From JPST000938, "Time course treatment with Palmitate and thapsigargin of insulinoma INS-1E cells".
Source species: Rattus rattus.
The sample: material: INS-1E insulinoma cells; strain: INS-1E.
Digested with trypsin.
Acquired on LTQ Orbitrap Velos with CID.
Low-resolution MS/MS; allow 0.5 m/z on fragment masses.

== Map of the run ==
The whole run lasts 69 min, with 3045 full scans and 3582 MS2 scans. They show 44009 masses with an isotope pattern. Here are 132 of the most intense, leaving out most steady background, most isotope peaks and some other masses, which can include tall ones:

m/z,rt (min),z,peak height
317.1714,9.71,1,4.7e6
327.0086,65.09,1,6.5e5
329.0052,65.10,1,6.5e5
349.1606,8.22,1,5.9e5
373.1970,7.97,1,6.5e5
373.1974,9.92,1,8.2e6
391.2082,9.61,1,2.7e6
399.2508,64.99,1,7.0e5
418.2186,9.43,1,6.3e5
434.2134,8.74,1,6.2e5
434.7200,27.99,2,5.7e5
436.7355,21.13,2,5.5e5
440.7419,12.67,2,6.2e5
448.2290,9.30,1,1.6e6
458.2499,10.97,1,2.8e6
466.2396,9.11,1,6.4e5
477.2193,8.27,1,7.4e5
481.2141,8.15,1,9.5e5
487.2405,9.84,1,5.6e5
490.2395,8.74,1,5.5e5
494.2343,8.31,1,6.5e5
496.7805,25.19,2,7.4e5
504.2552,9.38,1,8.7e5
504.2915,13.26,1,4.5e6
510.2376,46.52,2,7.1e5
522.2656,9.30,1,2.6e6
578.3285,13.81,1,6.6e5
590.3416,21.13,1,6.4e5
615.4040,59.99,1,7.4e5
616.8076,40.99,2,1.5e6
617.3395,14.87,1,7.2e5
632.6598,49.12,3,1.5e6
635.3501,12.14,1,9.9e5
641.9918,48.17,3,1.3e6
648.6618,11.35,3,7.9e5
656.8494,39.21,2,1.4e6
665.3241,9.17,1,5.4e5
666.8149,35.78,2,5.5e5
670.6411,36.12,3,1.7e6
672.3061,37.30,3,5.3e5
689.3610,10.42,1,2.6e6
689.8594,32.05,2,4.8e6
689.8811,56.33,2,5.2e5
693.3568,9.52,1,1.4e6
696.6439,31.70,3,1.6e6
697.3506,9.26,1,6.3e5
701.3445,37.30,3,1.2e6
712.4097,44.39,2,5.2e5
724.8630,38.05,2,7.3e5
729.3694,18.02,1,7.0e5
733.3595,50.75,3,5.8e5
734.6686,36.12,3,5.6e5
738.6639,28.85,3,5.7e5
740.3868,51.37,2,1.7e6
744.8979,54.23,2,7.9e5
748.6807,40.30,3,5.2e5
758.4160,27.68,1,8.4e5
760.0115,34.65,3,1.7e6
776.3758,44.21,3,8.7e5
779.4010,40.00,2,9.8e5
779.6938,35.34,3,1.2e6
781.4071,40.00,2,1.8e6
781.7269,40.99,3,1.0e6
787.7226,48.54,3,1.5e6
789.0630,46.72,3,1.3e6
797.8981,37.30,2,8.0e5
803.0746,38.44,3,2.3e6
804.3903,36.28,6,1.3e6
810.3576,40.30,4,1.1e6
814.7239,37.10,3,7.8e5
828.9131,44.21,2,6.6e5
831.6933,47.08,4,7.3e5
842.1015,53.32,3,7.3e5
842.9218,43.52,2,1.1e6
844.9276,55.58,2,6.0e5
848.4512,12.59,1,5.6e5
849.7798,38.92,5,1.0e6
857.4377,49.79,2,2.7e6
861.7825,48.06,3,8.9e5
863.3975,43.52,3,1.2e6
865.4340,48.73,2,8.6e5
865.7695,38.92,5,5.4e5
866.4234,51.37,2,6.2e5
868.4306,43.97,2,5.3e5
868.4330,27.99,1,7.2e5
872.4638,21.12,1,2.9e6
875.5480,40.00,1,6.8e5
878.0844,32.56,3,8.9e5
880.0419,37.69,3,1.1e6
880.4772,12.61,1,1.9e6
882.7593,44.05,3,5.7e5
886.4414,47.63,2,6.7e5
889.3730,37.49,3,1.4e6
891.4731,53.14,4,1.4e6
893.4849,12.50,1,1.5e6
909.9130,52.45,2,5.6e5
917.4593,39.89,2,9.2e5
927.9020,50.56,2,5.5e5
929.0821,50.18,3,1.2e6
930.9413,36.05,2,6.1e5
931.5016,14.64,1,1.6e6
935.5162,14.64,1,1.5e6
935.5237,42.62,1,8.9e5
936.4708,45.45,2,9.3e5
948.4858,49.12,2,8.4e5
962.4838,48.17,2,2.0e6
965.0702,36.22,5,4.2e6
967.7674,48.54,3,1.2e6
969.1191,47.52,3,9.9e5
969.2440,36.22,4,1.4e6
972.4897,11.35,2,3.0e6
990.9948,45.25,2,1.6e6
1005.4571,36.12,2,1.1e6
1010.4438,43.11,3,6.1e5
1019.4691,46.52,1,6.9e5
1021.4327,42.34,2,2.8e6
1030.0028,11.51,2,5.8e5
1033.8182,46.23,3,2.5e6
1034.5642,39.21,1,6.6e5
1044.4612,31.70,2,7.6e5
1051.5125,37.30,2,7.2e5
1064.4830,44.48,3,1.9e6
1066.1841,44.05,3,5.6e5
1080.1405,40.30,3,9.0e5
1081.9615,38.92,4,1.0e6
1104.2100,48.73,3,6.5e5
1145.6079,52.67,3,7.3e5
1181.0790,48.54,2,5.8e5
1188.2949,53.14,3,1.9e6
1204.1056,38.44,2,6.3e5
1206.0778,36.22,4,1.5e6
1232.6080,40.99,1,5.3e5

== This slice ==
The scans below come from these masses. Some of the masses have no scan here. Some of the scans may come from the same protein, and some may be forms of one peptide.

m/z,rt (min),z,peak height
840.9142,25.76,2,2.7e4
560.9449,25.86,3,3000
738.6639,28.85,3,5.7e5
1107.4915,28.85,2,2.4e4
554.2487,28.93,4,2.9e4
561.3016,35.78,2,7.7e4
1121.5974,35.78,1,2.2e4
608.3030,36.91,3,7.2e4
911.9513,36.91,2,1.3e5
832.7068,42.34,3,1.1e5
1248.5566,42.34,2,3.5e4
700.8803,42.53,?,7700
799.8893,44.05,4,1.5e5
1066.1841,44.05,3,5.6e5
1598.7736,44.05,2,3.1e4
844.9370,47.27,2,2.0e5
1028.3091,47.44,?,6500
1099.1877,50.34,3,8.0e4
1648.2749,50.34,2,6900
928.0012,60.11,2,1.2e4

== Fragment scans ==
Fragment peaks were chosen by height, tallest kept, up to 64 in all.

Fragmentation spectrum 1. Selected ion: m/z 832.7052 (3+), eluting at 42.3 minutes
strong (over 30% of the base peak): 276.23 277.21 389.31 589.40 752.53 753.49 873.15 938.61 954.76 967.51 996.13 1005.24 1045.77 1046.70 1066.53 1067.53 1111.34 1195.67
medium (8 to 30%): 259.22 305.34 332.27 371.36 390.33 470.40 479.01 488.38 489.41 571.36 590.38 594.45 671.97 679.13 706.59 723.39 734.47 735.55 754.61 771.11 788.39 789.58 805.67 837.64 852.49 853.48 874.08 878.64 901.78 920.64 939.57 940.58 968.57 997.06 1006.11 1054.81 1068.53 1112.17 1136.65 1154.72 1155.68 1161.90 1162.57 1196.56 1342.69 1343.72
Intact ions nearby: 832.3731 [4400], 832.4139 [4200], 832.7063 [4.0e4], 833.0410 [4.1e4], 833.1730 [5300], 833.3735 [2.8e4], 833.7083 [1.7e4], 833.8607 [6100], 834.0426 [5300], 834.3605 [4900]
Candidates:
  [iTRAQ8plex]-C[Carbamidomethyl]EEEDVEM[Oxidation]SEDAYTVLTR 0.99
Protein: RuvB-like helicase (Ruvbl2, A0A8I6AAZ0, Rattus norvegicus)
Annotated peaks: 259.22 = y(2)-NH3, 276.23 = y(2), 371.36 = y(3)-H2O, 389.31 = y(3), 390.33 = y(3) iso1, 470.40 = y(4)-H2O, 488.38 = y(4), 489.41 = y(4) iso1, 589.40 = y(5), 590.38 = y(5) iso1, 594.45 = b(2), 723.39 = b(3), 734.47 = y(6)-H2O, 735.55 = y(6)-H2O iso1, 752.53 = y(6), 753.49 = y(6) iso1, 771.11 = b(10)-H2O²⁺, 837.64 = b(11)²⁺, 852.49 = b(4), 853.48 = b(4) iso1, 873.15 = b(12)²⁺, 878.64 = y(15)-H2O²⁺, 920.64 = y(8)-H2O, 938.61 = y(8), 939.57 = y(8) iso1, 954.76 = b(13)²⁺, 967.51 = b(5), 968.57 = b(5) iso1, 996.13 = b(14)-H2O²⁺, 1005.24 = b(14)²⁺, 1045.77 = b(15)-H2O²⁺, 1054.81 = b(15)²⁺, 1066.53 = b(6), 1111.34 = b(16)²⁺, 1136.65 = y(10)-H2O, 1154.72 = y(10), 1155.68 = y(10) iso1, 1161.90 = b(17)²⁺, 1195.67 = b(7), 1196.56 = b(7) iso1, 1342.69 = b(8), 1343.72 = b(8) iso1

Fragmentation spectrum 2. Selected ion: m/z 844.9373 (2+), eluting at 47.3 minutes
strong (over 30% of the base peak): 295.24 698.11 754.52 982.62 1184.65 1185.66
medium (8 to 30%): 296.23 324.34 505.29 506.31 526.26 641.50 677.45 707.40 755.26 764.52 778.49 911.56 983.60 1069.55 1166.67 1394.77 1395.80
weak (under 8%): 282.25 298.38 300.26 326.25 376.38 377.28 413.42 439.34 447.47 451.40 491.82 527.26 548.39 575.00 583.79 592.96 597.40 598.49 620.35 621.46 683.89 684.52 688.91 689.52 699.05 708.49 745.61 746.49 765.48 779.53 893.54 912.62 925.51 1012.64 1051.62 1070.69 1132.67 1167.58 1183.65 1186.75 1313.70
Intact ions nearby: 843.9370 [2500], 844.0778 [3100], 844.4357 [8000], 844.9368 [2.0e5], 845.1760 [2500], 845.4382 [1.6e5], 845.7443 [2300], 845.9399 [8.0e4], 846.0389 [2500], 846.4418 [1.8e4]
Candidates:
  [iTRAQ8plex]-AATESFASDPILY 0.99
Protein: Pyruvate kinase PKM (Pkm, P11980, Rattus norvegicus)
Annotated peaks: 295.24 = y(2), 376.38 = b(1), 377.28 = b(1) iso1, 447.47 = b(2), 505.29 = y(4), 506.31 = y(4) iso1, 548.39 = b(3), 620.35 = y(5), 621.46 = y(5) iso1, 677.45 = b(4), 707.40 = y(6), 708.49 = y(6) iso1, 764.52 = b(5), 765.48 = b(5) iso1, 778.49 = y(7), 779.53 = y(7) iso1, 893.54 = b(6)-H2O, 911.56 = b(6), 912.62 = b(6) iso1, 925.51 = y(8), 982.62 = b(7), 983.60 = b(7) iso1, 1012.64 = y(9), 1051.62 = b(8)-H2O, 1069.55 = b(8), 1070.69 = b(8) iso1, 1166.67 = b(9)-H2O, 1167.58 = b(9)-H2O iso1, 1184.65 = b(9), 1185.66 = b(9) iso1, 1313.70 = y(12), 1394.77 = b(11), 1395.80 = b(11) iso1

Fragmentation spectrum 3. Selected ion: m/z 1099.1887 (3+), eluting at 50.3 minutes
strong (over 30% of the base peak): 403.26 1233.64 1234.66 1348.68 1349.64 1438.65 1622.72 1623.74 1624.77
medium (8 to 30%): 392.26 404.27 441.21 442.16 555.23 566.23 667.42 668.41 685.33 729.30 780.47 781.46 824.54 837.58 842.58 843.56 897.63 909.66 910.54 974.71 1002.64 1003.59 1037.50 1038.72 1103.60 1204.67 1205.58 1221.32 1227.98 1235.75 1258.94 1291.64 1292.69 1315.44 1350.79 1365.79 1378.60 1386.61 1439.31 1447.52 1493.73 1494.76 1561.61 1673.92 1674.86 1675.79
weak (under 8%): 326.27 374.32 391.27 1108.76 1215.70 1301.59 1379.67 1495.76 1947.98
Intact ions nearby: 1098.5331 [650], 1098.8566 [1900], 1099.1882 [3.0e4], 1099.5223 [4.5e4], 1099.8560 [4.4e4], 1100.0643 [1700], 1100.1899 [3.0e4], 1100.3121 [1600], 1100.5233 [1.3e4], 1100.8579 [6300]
Candidates:
  [iTRAQ8plex]-SYSSIC[Carbamidomethyl]TTSSDEPDLDPVQELTYDLR 0.99
Protein: WD repeat domain 11 (Wdr11, A0A8I6ACB1, Rattus norvegicus)
Annotated peaks: 392.26 = b(1), 403.26 = y(3), 404.27 = y(3) iso1, 555.23 = b(2), 566.23 = y(4), 667.42 = y(5), 668.41 = y(5) iso1, 729.30 = b(4), 780.47 = y(6), 781.46 = y(6) iso1, 824.54 = b(5)-H2O, 837.58 = y(14)²⁺, 842.58 = b(5), 843.56 = b(5) iso1, 974.71 = b(15)²⁺, 1002.64 = b(6), 1003.59 = b(6) iso1, 1037.50 = y(8), 1103.60 = b(7), 1204.67 = b(8), 1205.58 = b(8) iso1, 1215.70 = y(10)-H2O, 1227.98 = y(21)²⁺, 1233.64 = y(10), 1234.66 = y(10) iso1, 1258.94 = b(20)²⁺, 1291.64 = b(9), 1292.69 = b(9) iso1, 1315.44 = b(21)²⁺, 1348.68 = y(11), 1349.64 = y(11) iso1, 1365.79 = b(22)²⁺, 1378.60 = b(10), 1379.67 = b(10) iso1, 1438.65 = b(23)-H2O²⁺, 1447.52 = b(23)²⁺, 1493.73 = b(11), 1494.76 = b(11) iso1, 1561.61 = b(25)²⁺, 1622.72 = b(12), 1623.74 = b(12) iso1, 1673.92 = y(14), 1674.86 = y(14) iso1, 1947.98 = b(15)

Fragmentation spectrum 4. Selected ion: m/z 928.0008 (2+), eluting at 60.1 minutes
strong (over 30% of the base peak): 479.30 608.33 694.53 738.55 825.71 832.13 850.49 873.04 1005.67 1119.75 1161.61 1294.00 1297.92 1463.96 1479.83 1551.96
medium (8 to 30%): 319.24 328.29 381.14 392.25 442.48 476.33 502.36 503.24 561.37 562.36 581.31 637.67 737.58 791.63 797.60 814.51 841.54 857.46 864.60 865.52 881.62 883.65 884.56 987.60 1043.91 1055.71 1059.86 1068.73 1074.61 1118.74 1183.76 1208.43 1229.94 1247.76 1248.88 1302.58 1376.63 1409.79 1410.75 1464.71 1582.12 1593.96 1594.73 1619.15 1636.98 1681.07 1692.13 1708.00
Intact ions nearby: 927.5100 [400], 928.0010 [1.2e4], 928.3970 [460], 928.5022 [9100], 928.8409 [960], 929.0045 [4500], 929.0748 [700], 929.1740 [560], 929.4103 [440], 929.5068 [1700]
Candidates: none found

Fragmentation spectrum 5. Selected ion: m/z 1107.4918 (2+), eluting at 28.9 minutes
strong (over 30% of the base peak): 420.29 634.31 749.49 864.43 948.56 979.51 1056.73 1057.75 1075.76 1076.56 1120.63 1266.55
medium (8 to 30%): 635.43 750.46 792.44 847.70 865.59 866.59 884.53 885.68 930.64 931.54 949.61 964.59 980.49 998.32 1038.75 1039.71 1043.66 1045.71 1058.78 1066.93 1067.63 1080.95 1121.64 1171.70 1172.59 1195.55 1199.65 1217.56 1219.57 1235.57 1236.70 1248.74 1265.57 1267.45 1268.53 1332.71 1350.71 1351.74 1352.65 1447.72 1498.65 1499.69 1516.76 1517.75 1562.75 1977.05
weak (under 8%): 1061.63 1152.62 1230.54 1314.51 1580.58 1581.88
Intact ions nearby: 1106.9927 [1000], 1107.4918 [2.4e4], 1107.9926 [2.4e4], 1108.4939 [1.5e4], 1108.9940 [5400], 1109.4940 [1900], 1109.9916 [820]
Candidates:
  [iTRAQ8plex]-DVDDDDDGDERVLM[Oxidation]ER 0.90
Protein: ATP-binding cassette sub-family F member 1 (Abcf1, Q6MG08, Rattus norvegicus)
Annotated peaks: 420.29 = b(1), 634.31 = b(3), 635.43 = b(3) iso1, 749.49 = b(4), 750.46 = b(4) iso1, 864.43 = b(5), 865.59 = b(5) iso1, 930.64 = y(7)-H2O, 948.56 = y(7), 949.61 = y(7) iso1, 979.51 = b(6), 980.49 = b(6) iso1, 1120.63 = y(9), 1121.64 = y(9) iso1, 1217.56 = y(10)-H2O, 1235.57 = y(10), 1236.70 = y(10) iso1, 1266.55 = b(9), 1267.45 = b(9) iso1, 1332.71 = y(11)-H2O, 1350.71 = y(11), 1351.74 = y(11) iso1, 1447.72 = y(12)-H2O, 1562.75 = y(13)-H2O, 1580.58 = y(13)

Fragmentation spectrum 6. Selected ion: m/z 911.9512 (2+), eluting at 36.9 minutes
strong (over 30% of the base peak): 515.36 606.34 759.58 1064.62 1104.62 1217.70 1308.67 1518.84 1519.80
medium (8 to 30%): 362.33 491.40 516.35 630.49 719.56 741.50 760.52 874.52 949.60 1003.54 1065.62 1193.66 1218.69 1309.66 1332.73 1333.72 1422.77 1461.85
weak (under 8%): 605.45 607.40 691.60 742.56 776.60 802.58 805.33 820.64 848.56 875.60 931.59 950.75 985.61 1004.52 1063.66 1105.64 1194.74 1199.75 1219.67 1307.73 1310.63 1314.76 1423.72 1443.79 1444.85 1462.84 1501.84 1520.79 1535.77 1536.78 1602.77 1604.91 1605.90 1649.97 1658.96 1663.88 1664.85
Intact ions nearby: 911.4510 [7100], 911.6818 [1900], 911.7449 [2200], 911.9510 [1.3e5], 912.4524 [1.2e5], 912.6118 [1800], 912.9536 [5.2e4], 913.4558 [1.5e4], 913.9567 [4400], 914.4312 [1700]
Candidates:
  [iTRAQ8plex]-GEDLTEDEDGGIIR 0.99
Protein: Peptidyl-prolyl cis-trans isomerase FKBP4 (Fkbp4, Q9QVC8, Rattus norvegicus)
Annotated peaks: 362.33 = b(1), 491.40 = b(2), 515.36 = y(5), 516.35 = y(5) iso1, 606.34 = b(3), 607.40 = b(3) iso1, 630.49 = y(6), 691.60 = a(4), 719.56 = b(4), 741.50 = y(7)-H2O, 759.58 = y(7), 760.52 = y(7) iso1, 802.58 = b(5)-H2O, 820.64 = b(5), 874.52 = y(8), 875.60 = y(8) iso1, 931.59 = b(6)-H2O, 949.60 = b(6), 950.75 = b(6) iso1, 985.61 = y(9)-H2O, 1003.54 = y(9), 1004.52 = y(9) iso1, 1064.62 = b(7), 1065.62 = b(7) iso1, 1104.62 = y(10), 1105.64 = y(10) iso1, 1193.66 = b(8), 1194.74 = b(8) iso1, 1199.75 = y(11)-H2O, 1217.70 = y(11), 1218.69 = y(11) iso1, 1308.67 = b(9), 1309.66 = b(9) iso1, 1314.76 = y(12)-H2O, 1332.73 = y(12), 1333.72 = y(12) iso1, 1422.77 = b(11), 1423.72 = b(11) iso1, 1443.79 = y(13)-H2O, 1461.85 = y(13), 1462.84 = y(13) iso1, 1535.77 = b(12), 1536.78 = b(12) iso1

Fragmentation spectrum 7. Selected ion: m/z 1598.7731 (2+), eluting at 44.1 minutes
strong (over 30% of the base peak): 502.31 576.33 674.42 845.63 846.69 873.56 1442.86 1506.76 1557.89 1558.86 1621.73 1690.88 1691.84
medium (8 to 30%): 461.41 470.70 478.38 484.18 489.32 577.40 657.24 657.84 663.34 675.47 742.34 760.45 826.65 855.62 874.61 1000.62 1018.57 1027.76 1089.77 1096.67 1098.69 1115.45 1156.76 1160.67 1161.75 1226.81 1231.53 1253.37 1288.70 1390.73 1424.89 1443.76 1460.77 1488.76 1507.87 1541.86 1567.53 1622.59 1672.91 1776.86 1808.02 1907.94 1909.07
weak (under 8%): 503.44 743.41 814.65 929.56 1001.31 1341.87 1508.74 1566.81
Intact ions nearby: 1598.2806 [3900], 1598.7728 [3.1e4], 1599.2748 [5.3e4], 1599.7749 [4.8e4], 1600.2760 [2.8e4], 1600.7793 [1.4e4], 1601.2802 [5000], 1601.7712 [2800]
Candidates:
  [iTRAQ8plex]-VGDSPIPGAGAYADDM[Oxidation]AGAAAATGDGDTLLR 0.99
Protein: N(4)-(Beta-N-acetylglucosaminyl)-L-asparaginase (Aga, P30919, Rattus norvegicus)
Annotated peaks: 461.41 = b(2), 502.31 = y(4), 503.44 = y(4) iso1, 576.33 = b(3), 577.40 = b(3) iso1, 663.34 = b(4), 674.42 = y(6), 675.47 = y(6) iso1, 742.34 = b(5)-H2O, 760.45 = b(5), 845.63 = a(6), 855.62 = b(6)-H2O, 873.56 = b(6), 874.61 = b(6) iso1, 929.56 = y(9)-H2O, 1000.62 = y(10)-H2O, 1018.57 = y(10), 1027.76 = b(8), 1089.77 = y(11), 1098.69 = b(9), 1160.67 = y(12), 1161.75 = y(12) iso1, 1226.81 = b(11), 1231.53 = y(13), 1288.70 = y(14), 1341.87 = y(15)-H2O, 1442.86 = b(13)-H2O, 1443.76 = b(13)-H2O iso1, 1460.77 = b(13), 1488.76 = y(16)-H2O, 1506.76 = y(16), 1507.87 = y(16) iso1, 1557.89 = b(14)-H2O, 1621.73 = y(17), 1622.59 = y(17) iso1, 1672.91 = b(15)-H2O, 1690.88 = b(15), 1691.84 = b(15) iso1

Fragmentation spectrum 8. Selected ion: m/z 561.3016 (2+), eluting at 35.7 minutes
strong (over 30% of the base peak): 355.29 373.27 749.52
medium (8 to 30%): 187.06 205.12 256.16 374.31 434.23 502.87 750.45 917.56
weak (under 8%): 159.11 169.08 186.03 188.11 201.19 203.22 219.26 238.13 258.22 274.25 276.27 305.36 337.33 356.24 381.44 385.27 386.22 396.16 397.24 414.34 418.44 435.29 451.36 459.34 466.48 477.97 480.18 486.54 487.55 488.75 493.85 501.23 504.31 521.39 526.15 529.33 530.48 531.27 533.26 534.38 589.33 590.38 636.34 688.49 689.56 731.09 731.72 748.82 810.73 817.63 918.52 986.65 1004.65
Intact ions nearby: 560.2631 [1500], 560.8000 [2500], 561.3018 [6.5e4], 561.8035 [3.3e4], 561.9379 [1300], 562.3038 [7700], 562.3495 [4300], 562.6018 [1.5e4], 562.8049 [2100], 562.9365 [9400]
Candidates:
  [iTRAQ8plex]-ESDIPASV 0.99
Protein: Protein farnesyltransferase/geranylgeranyltransferase type-1 subunit alpha (Fnta, Q04631, Rattus norvegicus)
Annotated peaks: 187.06 = y(2)-H2O, 205.12 = y(2), 276.27 = y(3), 355.29 = y(4)-H2O, 356.24 = y(4)-H2O iso1, 373.27 = y(4), 374.31 = y(4) iso1, 434.23 = b(1), 435.29 = b(1) iso1, 486.54 = y(5), 636.34 = b(3), 749.52 = b(4), 750.45 = b(4) iso1, 917.56 = b(6), 918.52 = b(6) iso1, 986.65 = b(7)-H2O, 1004.65 = b(7)

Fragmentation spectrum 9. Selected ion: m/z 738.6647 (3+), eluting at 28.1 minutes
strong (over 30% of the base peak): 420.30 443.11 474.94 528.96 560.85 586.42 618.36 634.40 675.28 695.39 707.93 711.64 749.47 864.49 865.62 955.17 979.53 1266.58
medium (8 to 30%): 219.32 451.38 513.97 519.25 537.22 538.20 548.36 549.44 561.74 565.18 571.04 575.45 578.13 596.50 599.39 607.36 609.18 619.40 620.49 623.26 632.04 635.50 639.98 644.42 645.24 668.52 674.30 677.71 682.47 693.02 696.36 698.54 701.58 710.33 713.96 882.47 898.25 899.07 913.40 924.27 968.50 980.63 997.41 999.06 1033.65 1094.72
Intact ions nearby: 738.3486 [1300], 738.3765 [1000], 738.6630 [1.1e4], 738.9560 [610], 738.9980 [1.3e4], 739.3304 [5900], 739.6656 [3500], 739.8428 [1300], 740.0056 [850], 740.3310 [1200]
Same neutral mass as scan 5, at another charge. Recurring here: that scan's b(1), b(3), b(4), b(5), b(6) and b(9).
Candidates:
  [iTRAQ8plex]-DVDDDDDGDERVLM[Oxidation]ER 0.98
Protein: ATP-binding cassette sub-family F member 1 (Abcf1, Q6MG08, Rattus norvegicus)
Annotated peaks: 420.30 = b(1), 451.38 = y(3), 474.94 = y(7)²⁺, 519.25 = b(2), 560.85 = y(9)²⁺, 618.36 = y(10)²⁺, 634.40 = b(3), 635.50 = b(3) iso1, 698.54 = b(10)²⁺, 749.47 = b(4), 864.49 = b(5), 882.47 = b(13)²⁺, 898.25 = y(15)²⁺, 979.53 = b(6), 980.63 = b(6) iso1, 1266.58 = b(9)

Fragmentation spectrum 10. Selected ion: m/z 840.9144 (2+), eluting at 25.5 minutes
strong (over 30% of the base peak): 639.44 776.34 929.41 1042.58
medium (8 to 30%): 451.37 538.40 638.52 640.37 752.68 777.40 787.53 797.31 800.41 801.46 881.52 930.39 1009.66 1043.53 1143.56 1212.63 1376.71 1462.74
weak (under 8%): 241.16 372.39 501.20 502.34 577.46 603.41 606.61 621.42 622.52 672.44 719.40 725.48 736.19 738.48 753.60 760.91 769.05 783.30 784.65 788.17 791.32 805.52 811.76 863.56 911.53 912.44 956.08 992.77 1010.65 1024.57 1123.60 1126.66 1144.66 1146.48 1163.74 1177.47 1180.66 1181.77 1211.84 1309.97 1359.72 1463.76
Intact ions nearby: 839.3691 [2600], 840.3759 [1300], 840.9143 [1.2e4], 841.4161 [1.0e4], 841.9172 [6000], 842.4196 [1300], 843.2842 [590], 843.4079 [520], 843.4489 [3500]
Candidates:
  [Acetyl]-AEEEGNQEITSK[iTRAQ8plex] 0.99
Protein: Swi5-dependent recombination DNA repair protein 1 homolog (rCG_57555, A6JHR1, Rattus norvegicus)
Annotated peaks: 451.37 = y(1), 501.20 = b(4), 538.40 = y(2), 621.42 = y(3)-H2O, 639.44 = y(3), 640.37 = y(3) iso1, 672.44 = b(6), 752.68 = y(4), 753.60 = y(4) iso1, 783.30 = b(7)-NH3, 784.65 = y(11)²⁺, 800.41 = b(7), 801.46 = b(7) iso1, 863.56 = y(5)-H2O, 881.52 = y(5), 911.53 = b(8)-H2O, 912.44 = b(8)-NH3, 929.41 = b(8), 930.39 = b(8) iso1, 1009.66 = y(6), 1010.65 = y(6) iso1, 1024.57 = b(9)-H2O, 1042.58 = b(9), 1043.53 = b(9) iso1, 1123.60 = y(7), 1126.66 = b(10)-NH3, 1143.56 = b(10), 1144.66 = b(10) iso1, 1163.74 = y(8)-NH3, 1180.66 = y(8), 1181.77 = y(8) iso1, 1212.63 = b(11)-H2O

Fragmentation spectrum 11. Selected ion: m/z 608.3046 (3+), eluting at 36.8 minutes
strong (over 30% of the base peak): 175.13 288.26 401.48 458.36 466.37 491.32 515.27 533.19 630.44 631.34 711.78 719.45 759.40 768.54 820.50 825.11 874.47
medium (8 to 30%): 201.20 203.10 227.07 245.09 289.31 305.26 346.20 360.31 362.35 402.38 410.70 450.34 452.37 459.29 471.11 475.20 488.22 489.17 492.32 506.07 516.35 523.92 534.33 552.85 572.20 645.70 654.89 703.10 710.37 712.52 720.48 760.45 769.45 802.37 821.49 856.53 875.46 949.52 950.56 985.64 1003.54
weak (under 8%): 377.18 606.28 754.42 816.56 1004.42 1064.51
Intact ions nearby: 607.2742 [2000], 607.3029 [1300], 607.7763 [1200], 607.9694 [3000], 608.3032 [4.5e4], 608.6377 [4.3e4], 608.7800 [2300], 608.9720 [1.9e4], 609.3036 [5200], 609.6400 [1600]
Same neutral mass as scan 6, at another charge and at about the same time. The peaks in common include scan 6's b(5), b(6), b(7), y(5), y(6), y(7), y(8) and y(9).
Candidates:
  [iTRAQ8plex]-GEDLTEDEDGGIIR 0.99
Protein: Peptidyl-prolyl cis-trans isomerase FKBP4 (Fkbp4, Q9QVC8, Rattus norvegicus)
Annotated peaks: 175.13 = y(1), 201.20 = y(3)²⁺, 288.26 = y(2), 362.35 = b(1), 401.48 = y(3), 402.38 = y(3) iso1, 458.36 = y(4), 459.29 = y(4) iso1, 491.32 = b(2), 492.32 = b(2) iso1, 515.27 = y(5), 516.35 = y(5) iso1, 523.92 = b(7)-H2O²⁺, 533.19 = b(7)²⁺, 552.85 = y(10)²⁺, 606.28 = b(3), 630.44 = y(6), 631.34 = y(6) iso1, 654.89 = b(9)²⁺, 711.78 = b(11)²⁺, 719.45 = b(4), 720.48 = b(4) iso1, 759.40 = y(7), 760.45 = y(7) iso1, 768.54 = b(12)²⁺, 820.50 = b(5), 821.49 = b(5) iso1, 825.11 = b(13)²⁺, 874.47 = y(8), 875.46 = y(8) iso1, 949.52 = b(6), 950.56 = b(6) iso1, 1003.54 = y(9), 1004.42 = y(9) iso1, 1064.51 = b(7)

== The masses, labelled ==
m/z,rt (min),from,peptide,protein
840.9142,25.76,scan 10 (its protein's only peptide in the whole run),[Acetyl]-AEEEGNQEITSK[iTRAQ8plex],Swi5-dependent recombination DNA repair protein 1 homolog (A6JHR1) (rests on one peptide)
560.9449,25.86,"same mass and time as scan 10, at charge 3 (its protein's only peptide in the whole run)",[Acetyl]-AEEEGNQEITSK[iTRAQ8plex],Swi5-dependent recombination DNA repair protein 1 homolog (A6JHR1) (rests on one peptide)
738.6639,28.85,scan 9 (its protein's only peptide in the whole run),[iTRAQ8plex]-DVDDDDDGDERVLM[Oxidation]ER,Abcf1 (rests on one peptide)
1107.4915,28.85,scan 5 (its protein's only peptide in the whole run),[iTRAQ8plex]-DVDDDDDGDERVLM[Oxidation]ER,Abcf1 (rests on one peptide)
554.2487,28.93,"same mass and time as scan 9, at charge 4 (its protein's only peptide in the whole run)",[iTRAQ8plex]-DVDDDDDGDERVLM[Oxidation]ER,Abcf1 (rests on one peptide)
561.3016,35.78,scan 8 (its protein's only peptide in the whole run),[iTRAQ8plex]-ESDIPASV,Fnta (rests on one peptide)
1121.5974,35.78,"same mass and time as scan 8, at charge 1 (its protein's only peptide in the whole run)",[iTRAQ8plex]-ESDIPASV,Fnta (rests on one peptide)
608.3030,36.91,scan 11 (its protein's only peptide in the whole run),[iTRAQ8plex]-GEDLTEDEDGGIIR,Fkbp4 (rests on one peptide)
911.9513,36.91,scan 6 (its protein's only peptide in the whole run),[iTRAQ8plex]-GEDLTEDEDGGIIR,Fkbp4 (rests on one peptide)
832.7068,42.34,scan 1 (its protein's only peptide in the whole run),[iTRAQ8plex]-C[Carbamidomethyl]EEEDVEM[Oxidation]SEDAYTVLTR,Ruvbl2 (rests on one peptide)
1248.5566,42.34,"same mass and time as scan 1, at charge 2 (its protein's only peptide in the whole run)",[iTRAQ8plex]-C[Carbamidomethyl]EEEDVEM[Oxidation]SEDAYTVLTR,Ruvbl2 (rests on one peptide)
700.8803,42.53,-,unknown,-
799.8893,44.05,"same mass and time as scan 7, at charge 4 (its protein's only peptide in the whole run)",[iTRAQ8plex]-VGDSPIPGAGAYADDM[Oxidation]AGAAAATGDGDTLLR,Aga (rests on one peptide)
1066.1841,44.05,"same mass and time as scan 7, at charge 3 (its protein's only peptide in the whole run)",[iTRAQ8plex]-VGDSPIPGAGAYADDM[Oxidation]AGAAAATGDGDTLLR,Aga (rests on one peptide)
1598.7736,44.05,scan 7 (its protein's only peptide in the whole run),[iTRAQ8plex]-VGDSPIPGAGAYADDM[Oxidation]AGAAAATGDGDTLLR,Aga (rests on one peptide)
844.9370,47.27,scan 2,[iTRAQ8plex]-AATESFASDPILY,Pkm
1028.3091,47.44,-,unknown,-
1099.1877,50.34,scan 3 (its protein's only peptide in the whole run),[iTRAQ8plex]-SYSSIC[Carbamidomethyl]TTSSDEPDLDPVQELTYDLR,Wdr11 (rests on one peptide)
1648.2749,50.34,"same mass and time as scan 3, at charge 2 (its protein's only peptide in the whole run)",[iTRAQ8plex]-SYSSIC[Carbamidomethyl]TTSSDEPDLDPVQELTYDLR,Wdr11 (rests on one peptide)
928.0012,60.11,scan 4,unknown,-